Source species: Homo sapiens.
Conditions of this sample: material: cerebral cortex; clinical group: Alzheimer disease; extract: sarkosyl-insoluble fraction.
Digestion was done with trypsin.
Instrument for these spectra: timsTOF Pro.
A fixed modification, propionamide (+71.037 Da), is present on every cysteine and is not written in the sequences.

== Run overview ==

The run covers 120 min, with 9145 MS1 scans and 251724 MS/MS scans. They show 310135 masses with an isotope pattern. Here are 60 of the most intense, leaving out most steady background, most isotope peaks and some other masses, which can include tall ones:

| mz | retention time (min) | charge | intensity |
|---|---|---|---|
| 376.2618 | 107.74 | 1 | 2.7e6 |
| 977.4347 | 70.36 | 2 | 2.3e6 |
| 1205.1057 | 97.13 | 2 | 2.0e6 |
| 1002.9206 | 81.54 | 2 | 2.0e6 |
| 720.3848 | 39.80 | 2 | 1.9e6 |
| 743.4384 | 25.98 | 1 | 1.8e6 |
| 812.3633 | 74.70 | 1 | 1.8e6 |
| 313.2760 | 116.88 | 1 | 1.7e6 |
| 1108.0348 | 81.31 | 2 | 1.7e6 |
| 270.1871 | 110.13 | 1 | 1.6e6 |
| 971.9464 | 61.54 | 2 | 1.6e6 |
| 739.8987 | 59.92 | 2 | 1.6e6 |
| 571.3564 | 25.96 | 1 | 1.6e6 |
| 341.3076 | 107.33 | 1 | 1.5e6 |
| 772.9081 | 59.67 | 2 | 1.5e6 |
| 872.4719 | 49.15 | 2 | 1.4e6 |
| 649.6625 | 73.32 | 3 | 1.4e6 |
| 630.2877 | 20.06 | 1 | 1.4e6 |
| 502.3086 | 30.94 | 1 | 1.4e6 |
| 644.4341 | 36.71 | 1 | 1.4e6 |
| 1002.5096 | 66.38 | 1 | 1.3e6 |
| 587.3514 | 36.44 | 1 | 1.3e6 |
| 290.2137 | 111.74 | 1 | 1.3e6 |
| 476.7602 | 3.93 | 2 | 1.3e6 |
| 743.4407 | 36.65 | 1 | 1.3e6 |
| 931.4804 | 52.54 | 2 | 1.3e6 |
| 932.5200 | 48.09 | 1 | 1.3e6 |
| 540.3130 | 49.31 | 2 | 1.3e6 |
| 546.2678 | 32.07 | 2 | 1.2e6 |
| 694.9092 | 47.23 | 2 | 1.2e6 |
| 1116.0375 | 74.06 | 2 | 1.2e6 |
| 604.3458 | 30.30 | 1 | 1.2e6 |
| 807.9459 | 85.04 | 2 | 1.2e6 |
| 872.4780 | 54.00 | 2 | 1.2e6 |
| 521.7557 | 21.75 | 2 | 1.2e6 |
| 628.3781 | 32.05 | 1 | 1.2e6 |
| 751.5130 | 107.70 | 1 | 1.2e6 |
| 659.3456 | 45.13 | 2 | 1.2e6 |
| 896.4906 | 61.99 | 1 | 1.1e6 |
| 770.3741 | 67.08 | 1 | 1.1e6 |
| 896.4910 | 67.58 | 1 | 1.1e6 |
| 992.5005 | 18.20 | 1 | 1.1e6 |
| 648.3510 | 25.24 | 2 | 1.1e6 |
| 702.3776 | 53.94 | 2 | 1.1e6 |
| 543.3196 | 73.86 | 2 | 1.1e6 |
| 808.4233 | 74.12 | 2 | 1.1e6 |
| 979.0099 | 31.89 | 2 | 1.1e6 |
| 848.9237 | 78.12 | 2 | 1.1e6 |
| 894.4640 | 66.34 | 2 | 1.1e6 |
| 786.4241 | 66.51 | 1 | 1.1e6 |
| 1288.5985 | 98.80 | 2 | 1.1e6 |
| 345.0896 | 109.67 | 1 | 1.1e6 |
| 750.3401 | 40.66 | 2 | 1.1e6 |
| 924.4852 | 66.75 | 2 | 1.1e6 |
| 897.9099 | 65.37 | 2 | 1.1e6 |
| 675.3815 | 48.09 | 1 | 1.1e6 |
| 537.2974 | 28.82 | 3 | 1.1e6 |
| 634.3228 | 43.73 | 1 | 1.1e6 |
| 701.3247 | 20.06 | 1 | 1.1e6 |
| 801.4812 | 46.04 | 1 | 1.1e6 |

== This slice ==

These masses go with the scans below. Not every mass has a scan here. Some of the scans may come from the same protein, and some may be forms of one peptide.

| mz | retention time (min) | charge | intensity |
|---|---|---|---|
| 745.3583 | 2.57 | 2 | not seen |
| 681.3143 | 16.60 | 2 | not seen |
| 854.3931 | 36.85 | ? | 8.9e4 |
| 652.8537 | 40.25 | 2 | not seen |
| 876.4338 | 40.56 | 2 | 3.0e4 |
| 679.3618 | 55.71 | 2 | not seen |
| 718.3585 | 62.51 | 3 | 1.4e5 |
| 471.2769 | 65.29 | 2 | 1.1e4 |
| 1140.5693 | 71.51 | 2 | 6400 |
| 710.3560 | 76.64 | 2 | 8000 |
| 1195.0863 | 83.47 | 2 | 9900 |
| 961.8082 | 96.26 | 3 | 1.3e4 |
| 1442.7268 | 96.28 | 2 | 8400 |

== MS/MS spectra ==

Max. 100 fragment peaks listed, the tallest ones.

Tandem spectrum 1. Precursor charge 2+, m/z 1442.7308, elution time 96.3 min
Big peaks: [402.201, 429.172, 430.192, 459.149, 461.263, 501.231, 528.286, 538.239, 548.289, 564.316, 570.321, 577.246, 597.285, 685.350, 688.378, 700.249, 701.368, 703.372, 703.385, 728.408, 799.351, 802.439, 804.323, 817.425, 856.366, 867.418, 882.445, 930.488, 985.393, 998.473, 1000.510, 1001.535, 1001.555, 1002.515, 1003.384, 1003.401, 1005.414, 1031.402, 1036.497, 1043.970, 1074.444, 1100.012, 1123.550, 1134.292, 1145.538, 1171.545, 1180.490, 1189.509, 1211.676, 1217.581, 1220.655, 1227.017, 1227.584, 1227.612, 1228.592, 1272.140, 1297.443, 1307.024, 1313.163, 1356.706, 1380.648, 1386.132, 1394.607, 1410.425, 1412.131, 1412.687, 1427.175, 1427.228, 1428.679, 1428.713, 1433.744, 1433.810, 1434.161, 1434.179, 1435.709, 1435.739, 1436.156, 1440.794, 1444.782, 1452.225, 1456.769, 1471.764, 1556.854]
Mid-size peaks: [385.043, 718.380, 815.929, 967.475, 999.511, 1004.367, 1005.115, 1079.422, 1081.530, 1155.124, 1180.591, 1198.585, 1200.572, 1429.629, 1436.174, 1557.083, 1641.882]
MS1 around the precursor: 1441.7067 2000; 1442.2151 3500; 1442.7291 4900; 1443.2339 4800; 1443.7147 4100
Annotated peaks: y7 at 688.378, y8 +E at 817.425, y9 +I at 930.488, y10 +A at 1001.535, y15 at 1456.769, y24^2 at 1272.140, b4 at 528.286, b10 at 1200.572, b12 +EV at 1428.679, y20-H2O^2 at 999.511, b8-NH3 at 967.475, prec-H2O^2 at 1433.744, prec-NH3^2 at 1434.179
Likeliest peptide: LDLWNLNN(deam)DTEVPTASVAIEGASALNR (confidence 25%) or LDLWNLN(deam)NDTEVPTASVAIEGASALNR (confidence 25%) or LDLWN(deam)LNNDTEVPTASVAIEGASALNR (confidence 15%)
Too few site-determining ions to place the modification firmly.

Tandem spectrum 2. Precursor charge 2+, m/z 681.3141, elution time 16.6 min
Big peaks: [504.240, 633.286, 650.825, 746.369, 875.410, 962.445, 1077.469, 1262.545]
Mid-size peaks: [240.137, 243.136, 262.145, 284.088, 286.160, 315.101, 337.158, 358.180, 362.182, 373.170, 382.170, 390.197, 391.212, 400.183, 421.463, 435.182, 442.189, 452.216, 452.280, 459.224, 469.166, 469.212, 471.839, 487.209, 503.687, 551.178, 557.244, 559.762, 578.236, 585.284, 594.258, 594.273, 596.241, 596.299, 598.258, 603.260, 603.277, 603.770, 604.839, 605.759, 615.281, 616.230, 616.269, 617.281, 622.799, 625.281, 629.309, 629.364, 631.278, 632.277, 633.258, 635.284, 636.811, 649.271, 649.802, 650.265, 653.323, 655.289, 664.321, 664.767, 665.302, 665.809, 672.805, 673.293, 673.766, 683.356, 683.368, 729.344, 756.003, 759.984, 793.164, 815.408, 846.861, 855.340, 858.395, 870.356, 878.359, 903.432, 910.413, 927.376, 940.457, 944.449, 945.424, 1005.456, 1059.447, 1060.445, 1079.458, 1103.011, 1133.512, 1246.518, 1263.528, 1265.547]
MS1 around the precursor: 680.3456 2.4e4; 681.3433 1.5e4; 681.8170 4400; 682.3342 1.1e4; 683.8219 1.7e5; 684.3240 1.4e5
Annotated peaks: y2 +DK at 262.145, y3 +Q at 390.197, y4 +N at 504.240, y5 +E at 633.286, y6 +L at 746.369, y7 +E at 875.410, y8 +S at 962.445, y9 +D at 1077.469, y10^2 +Q at 603.260, y11 +G at 1262.545, b4 at 400.183, b5 +S at 487.209, b6 +E at 616.269, b7 +L at 729.344, b8 +E at 858.395, y3-NH3 at 373.170, y5-H2O at 615.281, y8-H2O at 944.449, y8-NH3 at 945.424, y9-H2O at 1059.447, y9-NH3 at 1060.445, y10-H2O^2 at 594.258, b4-H2O at 382.170, b5-H2O at 469.212, b6-H2O at 598.258, a5 at 459.224, prec-NH3^2 at 672.805, internal-EL at 243.136
Likeliest peptide: VGQDSELENQDK (confidence 99%)

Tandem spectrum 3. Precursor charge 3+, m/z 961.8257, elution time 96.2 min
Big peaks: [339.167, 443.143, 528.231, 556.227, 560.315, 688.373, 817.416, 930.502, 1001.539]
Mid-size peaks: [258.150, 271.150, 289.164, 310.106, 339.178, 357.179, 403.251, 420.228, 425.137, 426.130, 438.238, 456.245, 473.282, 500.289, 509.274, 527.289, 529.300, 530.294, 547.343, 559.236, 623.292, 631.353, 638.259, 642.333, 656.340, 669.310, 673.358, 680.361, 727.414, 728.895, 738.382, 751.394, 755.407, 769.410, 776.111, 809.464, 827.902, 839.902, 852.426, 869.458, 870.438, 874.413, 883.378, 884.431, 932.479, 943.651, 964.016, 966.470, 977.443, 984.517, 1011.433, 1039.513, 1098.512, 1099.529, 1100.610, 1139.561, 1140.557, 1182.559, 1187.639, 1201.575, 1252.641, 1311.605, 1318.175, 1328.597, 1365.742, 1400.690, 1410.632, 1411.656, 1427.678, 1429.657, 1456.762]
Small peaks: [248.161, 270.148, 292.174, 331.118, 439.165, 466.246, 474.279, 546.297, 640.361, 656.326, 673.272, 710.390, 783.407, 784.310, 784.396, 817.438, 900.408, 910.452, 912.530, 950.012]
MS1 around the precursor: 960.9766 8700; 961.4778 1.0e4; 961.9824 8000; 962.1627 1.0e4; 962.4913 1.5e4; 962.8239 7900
Annotated peaks: y2 +NR at 289.164, y4 +AL at 473.282, y5 +S at 560.315, y6 +A at 631.353, y7 +G at 688.373, y8 +E at 817.416, y9 +I at 930.502, y10 +A at 1001.539, y11 +V at 1100.610, y12 +S at 1187.639, y14^2 +TA at 680.361, y15 +P at 1456.762, y15^2 at 728.895, b5 at 642.333, b6 +L at 755.407, b7 +N at 869.458, b9 +ND at 1098.512, b11 +TE at 1328.597, b12 +V at 1427.678, y2-H2O at 271.150, y10-NH3 at 984.517, y16-H2O^2 at 769.410, b6-NH3 at 738.382, b7-NH3 at 852.426, b8-NH3 at 966.470, b10-NH3 at 1182.559, b11-NH3 at 1311.605, b12-NH3 at 1410.632, a6 at 727.414, internal-PTAS at 357.179, internal-PTASV at 456.245
Likeliest peptide: LDLWNLNNDTEVPTASVAIEGASALNR (confidence 99%)

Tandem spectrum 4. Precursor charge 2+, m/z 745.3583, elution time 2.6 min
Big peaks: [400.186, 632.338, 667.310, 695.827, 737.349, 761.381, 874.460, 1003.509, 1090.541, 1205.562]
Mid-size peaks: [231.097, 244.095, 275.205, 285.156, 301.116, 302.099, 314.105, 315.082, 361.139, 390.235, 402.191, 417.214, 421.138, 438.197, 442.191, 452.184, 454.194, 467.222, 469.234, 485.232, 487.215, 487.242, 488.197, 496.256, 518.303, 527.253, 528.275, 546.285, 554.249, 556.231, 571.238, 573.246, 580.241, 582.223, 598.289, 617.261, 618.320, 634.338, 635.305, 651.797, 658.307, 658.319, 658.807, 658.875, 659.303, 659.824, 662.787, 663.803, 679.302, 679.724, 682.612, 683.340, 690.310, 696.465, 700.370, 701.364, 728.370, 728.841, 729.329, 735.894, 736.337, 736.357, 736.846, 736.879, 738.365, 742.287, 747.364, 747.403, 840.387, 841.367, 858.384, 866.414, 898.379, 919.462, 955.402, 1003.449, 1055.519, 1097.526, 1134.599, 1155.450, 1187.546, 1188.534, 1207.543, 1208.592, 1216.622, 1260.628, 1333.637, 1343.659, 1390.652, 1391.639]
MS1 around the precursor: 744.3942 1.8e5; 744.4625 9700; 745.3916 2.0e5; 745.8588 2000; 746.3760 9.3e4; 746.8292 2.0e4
Compared with scan 2, the neutral mass is about 128.09 Da heavier. Recurring here: scan 2's b4, b5 and b8. Shifted by that mass: that scan's y2 to 390.235 (y3 here), y4 to 632.338 (y5 here), y5 to 761.381 (y6 here), y6 to 874.460 (y7 here), y7 to 1003.509 (y8 here).
Annotated peaks: y2 +KK at 275.205, y3 +D at 390.235, y4 +Q at 518.303, y5 +N at 632.338, y6 +E at 761.381, y7 +L at 874.460, y8 +E at 1003.509, y9 +S at 1090.541, y10 +D at 1205.562, y11 +Q at 1333.637, y11^2 at 667.310, y12 +G at 1390.652, y12^2 at 695.827, b3 +VGQ at 285.156, b4 +D at 400.186, b5 +S at 487.215, b8 +ELE at 858.384, y10-H2O at 1187.546, y10-NH3 at 1188.534, y11-H2O^2 at 658.307, y11-NH3^2 at 658.807, b8-H2O at 840.387, b8-NH3 at 841.367, b9-NH3 at 955.402, b12-NH3^2 at 663.803, prec-H2O^2 at 736.357, prec-NH3^2 at 736.846, internal-QD at 244.095, internal-GQD at 301.116, y11-NH3^2 M+1 at 659.303, prec-NH3^2 M+1 at 737.349
Likeliest peptide: VGQDSELENQDKK (confidence 99%)

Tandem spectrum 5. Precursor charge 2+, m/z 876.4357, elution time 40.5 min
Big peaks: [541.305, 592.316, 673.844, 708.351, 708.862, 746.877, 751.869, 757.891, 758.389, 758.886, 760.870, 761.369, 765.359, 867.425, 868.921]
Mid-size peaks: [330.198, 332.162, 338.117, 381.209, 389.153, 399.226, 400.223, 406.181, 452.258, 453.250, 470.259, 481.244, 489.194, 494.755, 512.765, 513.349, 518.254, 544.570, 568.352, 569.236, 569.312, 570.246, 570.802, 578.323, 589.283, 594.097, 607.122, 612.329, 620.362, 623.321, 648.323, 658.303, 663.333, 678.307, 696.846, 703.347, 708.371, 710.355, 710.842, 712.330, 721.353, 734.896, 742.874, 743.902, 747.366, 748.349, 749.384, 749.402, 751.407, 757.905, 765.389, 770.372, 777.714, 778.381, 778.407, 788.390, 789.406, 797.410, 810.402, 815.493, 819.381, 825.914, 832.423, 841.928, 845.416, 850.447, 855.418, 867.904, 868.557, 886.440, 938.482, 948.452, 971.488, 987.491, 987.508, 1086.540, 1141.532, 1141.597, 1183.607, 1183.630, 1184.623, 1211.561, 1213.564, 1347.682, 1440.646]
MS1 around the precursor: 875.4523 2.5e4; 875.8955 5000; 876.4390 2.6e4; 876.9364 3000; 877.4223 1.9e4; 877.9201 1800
Annotated peaks: y3 +CVN at 406.181, y4 +Y at 569.236, y6 +PV at 765.359, y10 at 1211.561, y13 +SAA at 1440.646, y15^2 +PL at 825.914, b4 at 399.226, b5 +A at 470.259, b6 +A at 541.305, b7 +A at 612.329, b8 +H at 749.402, b9 +T at 850.447, b10 +H at 987.508, b12 +PV at 1183.630, b12^2 at 592.316, b13^2 +Y at 673.844, b14^2 +C at 760.870, b15^2 +V at 810.402, y3-NH3 at 389.153, y13-NH3^2 at 712.330, b4-H2O at 381.209, b5-H2O at 452.258, b9-H2O at 832.423, b14-H2O^2 at 751.869, prec-H2O^2 at 867.425, prec-NH3^2 at 867.904, b14^2 M+1 at 761.369
Likeliest peptide: TPLSAAAHTHPVYCVN (confidence 99%)

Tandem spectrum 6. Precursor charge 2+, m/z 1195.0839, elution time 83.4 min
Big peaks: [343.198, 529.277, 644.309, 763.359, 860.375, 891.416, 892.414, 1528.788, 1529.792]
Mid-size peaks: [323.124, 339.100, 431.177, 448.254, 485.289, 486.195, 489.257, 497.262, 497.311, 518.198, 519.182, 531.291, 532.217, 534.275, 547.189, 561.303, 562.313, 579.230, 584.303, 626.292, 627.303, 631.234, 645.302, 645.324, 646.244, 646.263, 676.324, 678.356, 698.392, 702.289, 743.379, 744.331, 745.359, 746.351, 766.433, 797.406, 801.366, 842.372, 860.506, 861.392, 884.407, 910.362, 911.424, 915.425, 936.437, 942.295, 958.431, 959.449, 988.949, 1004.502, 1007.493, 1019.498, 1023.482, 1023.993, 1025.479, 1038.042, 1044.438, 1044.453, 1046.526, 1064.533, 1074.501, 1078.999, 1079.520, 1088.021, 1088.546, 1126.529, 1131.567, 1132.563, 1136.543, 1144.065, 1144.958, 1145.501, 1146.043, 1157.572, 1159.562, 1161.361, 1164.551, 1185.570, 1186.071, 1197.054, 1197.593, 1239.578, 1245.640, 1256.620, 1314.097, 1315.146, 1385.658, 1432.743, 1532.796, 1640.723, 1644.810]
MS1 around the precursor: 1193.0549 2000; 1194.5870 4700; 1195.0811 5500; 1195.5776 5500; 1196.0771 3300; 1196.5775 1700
Annotated peaks: -
Likeliest peptide: no confident match

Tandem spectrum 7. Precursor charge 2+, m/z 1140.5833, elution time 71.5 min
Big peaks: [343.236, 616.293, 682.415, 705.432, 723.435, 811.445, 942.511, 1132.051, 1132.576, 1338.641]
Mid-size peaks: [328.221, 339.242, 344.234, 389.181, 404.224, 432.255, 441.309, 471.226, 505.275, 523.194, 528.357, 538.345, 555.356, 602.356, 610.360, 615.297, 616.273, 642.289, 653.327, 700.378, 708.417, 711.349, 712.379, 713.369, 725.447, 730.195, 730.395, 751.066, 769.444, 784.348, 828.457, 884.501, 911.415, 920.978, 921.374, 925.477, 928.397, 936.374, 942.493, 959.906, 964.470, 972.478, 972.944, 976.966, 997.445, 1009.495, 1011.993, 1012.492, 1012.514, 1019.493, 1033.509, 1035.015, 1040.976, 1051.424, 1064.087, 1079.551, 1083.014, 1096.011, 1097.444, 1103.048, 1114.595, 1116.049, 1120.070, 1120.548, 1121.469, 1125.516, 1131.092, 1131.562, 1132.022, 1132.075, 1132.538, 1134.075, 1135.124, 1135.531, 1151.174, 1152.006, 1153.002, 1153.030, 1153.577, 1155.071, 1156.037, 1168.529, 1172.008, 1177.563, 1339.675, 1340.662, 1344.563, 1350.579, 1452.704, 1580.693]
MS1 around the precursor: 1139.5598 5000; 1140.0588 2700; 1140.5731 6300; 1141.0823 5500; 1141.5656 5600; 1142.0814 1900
Annotated peaks: y3 +PVK at 343.236, y6 +PEI at 682.415, y7 +S at 769.444, y9 +EN at 1012.514, y12 +PDN at 1338.641, y13 +N at 1452.704, y17^2 at 976.966, y18^2 +I at 1033.509, b3 +TLI at 328.221, b4 +L at 441.309, b5 +N at 555.356, b7 +CV at 828.457, b8 +N at 942.511, y16-H2O^2 at 911.415, b6-NH3 at 712.379, b7-NH3 at 811.445, b8-NH3 at 925.477, prec-H2O^2 at 1131.562, prec-NH3^2 at 1132.075, prec-NH3^2 M+1 at 1132.576
Likeliest peptide: TLILNCVNPDNENSPEIPVK (confidence 99%)

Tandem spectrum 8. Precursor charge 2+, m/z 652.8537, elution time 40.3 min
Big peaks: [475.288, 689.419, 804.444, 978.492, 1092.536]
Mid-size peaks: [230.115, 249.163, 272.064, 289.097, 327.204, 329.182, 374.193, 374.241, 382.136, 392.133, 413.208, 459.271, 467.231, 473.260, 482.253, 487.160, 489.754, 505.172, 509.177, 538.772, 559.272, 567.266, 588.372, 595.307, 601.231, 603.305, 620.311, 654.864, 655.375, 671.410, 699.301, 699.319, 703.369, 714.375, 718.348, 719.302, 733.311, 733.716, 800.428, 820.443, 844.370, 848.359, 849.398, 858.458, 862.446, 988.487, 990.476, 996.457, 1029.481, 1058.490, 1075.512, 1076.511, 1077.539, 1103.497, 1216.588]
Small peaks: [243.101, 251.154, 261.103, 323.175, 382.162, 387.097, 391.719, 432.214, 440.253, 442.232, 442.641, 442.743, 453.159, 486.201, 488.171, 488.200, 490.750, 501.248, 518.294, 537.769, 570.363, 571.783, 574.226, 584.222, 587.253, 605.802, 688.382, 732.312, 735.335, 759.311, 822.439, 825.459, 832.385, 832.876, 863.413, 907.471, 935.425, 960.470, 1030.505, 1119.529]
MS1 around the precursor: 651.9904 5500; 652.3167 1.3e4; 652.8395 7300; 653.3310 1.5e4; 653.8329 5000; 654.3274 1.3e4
Annotated peaks: y3 +QVK at 374.241, y4 +T at 475.288, y5 +I at 588.372, y6 +T at 689.419, y7 +D at 804.444, y8 +C at 978.492, y8^2 at 489.754, y9 +N at 1092.536, b3 +VLN at 327.204, b4 +C at 501.248, y5-H2O at 570.363, y6-H2O at 671.410, y9-NH3 at 1075.512, y9-H2O^2 at 537.769, b6-H2O at 699.319, internal-TQ at 230.115, internal-NC-CO at 261.103, internal-NC at 289.097, internal-TQV at 329.182, internal-NCDT at 505.172
Likeliest peptide: VLNCDTITQVK (confidence 99%)

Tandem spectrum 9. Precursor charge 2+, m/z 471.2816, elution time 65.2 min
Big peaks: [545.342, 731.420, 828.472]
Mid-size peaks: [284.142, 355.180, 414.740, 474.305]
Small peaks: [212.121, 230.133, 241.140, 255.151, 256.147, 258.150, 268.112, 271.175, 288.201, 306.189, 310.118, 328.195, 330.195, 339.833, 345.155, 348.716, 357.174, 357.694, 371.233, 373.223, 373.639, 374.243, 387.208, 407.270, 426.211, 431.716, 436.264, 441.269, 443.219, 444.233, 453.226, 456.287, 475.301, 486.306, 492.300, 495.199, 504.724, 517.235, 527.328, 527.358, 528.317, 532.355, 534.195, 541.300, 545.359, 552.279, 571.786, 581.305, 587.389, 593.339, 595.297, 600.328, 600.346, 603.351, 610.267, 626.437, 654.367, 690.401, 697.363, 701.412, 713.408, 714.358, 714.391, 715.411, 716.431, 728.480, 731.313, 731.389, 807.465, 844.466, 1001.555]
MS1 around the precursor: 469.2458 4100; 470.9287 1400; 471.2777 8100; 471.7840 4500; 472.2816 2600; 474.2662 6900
Annotated peaks: y2 +LR at 288.201, y4 +SV at 474.305, y5 +A at 545.342, y6 +W at 731.420, y7 +P at 828.472, y7^2 at 414.740, b6 at 654.367, y2-NH3 at 271.175, y4-H2O at 456.287, y5-H2O at 527.328, y5-NH3 at 528.317, y6-H2O at 713.408, y6-NH3 at 714.391, y6-NH3^2 at 357.694, internal-WAS at 345.155
Likeliest peptide: LPWASVLR (confidence 99%)

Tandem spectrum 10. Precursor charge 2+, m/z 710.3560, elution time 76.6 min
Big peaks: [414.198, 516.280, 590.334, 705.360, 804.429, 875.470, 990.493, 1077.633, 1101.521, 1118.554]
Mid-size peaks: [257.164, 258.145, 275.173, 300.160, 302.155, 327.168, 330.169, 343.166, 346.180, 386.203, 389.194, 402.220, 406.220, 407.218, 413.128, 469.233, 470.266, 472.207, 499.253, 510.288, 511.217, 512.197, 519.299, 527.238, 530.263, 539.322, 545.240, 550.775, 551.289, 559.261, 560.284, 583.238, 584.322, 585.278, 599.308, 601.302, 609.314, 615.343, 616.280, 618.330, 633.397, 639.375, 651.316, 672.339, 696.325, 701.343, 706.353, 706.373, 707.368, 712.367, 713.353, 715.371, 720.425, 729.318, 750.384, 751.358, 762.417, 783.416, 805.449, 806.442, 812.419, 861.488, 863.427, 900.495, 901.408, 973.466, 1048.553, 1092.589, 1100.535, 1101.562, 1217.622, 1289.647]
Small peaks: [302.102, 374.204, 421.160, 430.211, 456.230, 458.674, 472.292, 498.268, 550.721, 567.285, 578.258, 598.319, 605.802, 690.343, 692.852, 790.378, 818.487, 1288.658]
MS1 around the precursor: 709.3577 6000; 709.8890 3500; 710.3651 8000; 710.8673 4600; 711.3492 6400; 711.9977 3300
Annotated peaks: y2 +QK at 275.173, y3 +M at 406.220, y4 +L at 519.299, y5 +A at 590.334, y6 +D at 705.360, y7 +V at 804.429, y8 +A at 875.470, y9 +D at 990.493, y10 +Q at 1118.554, y11 +V at 1217.622, y11^2 at 609.314, y12 +A at 1288.658, b3 +MAV at 302.155, b4 +Q at 430.211, b5 +D at 545.240, b6 +A at 616.280, b9 +VDA at 901.408, y2-NH3 at 258.145, y9-NH3 at 973.466, y10-H2O at 1100.535, y10-NH3 at 1101.521, y10-H2O^2 at 550.775, b5-H2O at 527.238, a4 at 402.220, prec-H2O^2 at 701.343, internal-AVQD at 414.198
Likeliest peptide: MAVQDAVDALMQK (confidence 99%)

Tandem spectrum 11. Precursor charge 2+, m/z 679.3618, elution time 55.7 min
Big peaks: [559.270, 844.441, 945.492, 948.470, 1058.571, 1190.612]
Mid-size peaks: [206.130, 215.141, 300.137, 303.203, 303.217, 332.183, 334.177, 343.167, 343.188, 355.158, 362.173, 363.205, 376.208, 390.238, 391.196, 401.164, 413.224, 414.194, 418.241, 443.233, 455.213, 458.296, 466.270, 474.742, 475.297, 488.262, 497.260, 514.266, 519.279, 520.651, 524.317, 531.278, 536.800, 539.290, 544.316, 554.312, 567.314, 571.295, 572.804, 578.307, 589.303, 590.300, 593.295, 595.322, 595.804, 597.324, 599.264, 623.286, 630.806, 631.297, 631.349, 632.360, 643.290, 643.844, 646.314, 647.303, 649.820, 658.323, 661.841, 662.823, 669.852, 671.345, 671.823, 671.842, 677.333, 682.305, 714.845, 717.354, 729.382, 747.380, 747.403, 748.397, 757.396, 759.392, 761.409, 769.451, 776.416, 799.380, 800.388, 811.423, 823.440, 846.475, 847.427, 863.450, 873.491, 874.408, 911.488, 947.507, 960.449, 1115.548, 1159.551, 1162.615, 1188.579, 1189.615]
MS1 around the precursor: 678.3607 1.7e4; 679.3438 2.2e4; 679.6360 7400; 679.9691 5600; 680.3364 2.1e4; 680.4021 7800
Annotated peaks: y3 +GVK at 303.203, y4 +S at 390.238, y5 +E at 519.279, y6 +L at 632.360, y7 +D at 747.380, y8 +P at 844.441, y9 +T at 945.492, y10 +I at 1058.571, y11 +M at 1189.615, y12^2 +P at 643.844, b3 +APM at 300.137, b4 +I at 413.224, b5 +T at 514.266, y7-H2O at 729.382, internal-PMIT at 443.233, internal-PDLE at 455.213, internal-PDLESG at 599.264, y11 M+1 at 1190.612
Likeliest peptide: APMITPDLESGVK (confidence 99%)

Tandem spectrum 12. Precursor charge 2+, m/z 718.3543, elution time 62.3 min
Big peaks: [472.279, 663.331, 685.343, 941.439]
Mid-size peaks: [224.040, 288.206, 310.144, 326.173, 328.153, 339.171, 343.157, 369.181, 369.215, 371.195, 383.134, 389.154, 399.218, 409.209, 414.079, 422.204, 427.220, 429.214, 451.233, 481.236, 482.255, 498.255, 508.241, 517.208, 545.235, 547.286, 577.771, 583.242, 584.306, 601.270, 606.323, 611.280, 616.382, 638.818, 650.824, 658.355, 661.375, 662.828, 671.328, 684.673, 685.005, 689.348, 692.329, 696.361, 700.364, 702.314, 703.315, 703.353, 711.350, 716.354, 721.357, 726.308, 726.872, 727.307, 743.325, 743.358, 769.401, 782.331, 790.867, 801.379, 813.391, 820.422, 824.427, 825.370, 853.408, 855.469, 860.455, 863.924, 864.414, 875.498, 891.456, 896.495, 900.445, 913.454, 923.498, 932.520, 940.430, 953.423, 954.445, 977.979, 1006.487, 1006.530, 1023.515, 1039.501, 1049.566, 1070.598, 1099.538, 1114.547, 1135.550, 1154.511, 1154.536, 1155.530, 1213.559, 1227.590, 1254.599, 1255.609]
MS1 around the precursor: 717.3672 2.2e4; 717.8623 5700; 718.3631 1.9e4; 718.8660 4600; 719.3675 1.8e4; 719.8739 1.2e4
Against scan 10, this peptide measures about 16.00 Da heavier. Recurring here: scan 10's b5. Shifted by that mass: scan 10's y5 to 606.323, y6 to 721.357, y7 to 820.422, y8 to 891.456, y9 to 1006.487.
Annotated peaks: y3 +M(ox)QK at 422.204, y5 +AL at 606.323, y6 +D at 721.357, y7 +V at 820.422, y8 +A at 891.456, y9 +D at 1006.487, b5 at 545.235, y6-H2O at 703.353
Likeliest peptide: MAVQDAVDALM(ox)QK (confidence 90%)
Looks chimeric with: TPEVTCVVVDVSHEDPEVK/3 at m/z 718.35, with b6 at 702.314, b7 at 801.379, b8 at 900.445, y8 at 940.430, y9 at 1039.501, b10 at 1114.547

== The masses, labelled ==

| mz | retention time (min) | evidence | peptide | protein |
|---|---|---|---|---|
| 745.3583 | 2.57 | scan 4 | VGQDSELENQDKK | DYNC1I1 |
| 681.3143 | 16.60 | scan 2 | VGQDSELENQDK | DYNC1I1 |
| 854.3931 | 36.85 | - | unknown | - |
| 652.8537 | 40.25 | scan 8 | VLNCDTITQVK | PLXNA2 |
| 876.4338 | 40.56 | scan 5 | TPLSAAAHTHPVYCVN | DYNC1I1 (or a close relative) |
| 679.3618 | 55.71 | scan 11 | APMITPDLESGVK | PLXNA2 |
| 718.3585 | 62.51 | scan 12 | MAVQDAVDALM(ox)QK | RANGAP1 |
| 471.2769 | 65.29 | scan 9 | LPWASVLR | TBC1D10B |
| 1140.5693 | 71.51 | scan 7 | TLILNCVNPDNENSPEIPVK | PLXNA2 |
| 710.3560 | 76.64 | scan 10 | MAVQDAVDALMQK | RANGAP1 |
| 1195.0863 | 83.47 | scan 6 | unknown | - |
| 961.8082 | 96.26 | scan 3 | LDLWNLNNDTEVPTASVAIEGASALNR | DYNC1I1 |
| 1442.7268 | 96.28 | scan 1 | LDLWNLNN(deam)DTEVPTASVAIEGASALNR (only a guess) | DYNC1I1, if the peptide is right |

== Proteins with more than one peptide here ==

- Scans 2, 3, 4 and 5: 4 peptides of Cytoplasmic dynein 1 intermediate chain 1 (DYNC1I1, O14576). These scans cover residues 193-205, 381-396 and 557-583 of its 645 residues. 1 of the peptides could also come from a close relative. Scan 1 may belong here too.
- Scans 7, 8 and 11: 3 peptides of Plexin-A2 (PLXNA2, O75051). These scans cover residues 1499-1529 and 1638-1650 of its 1894 residues.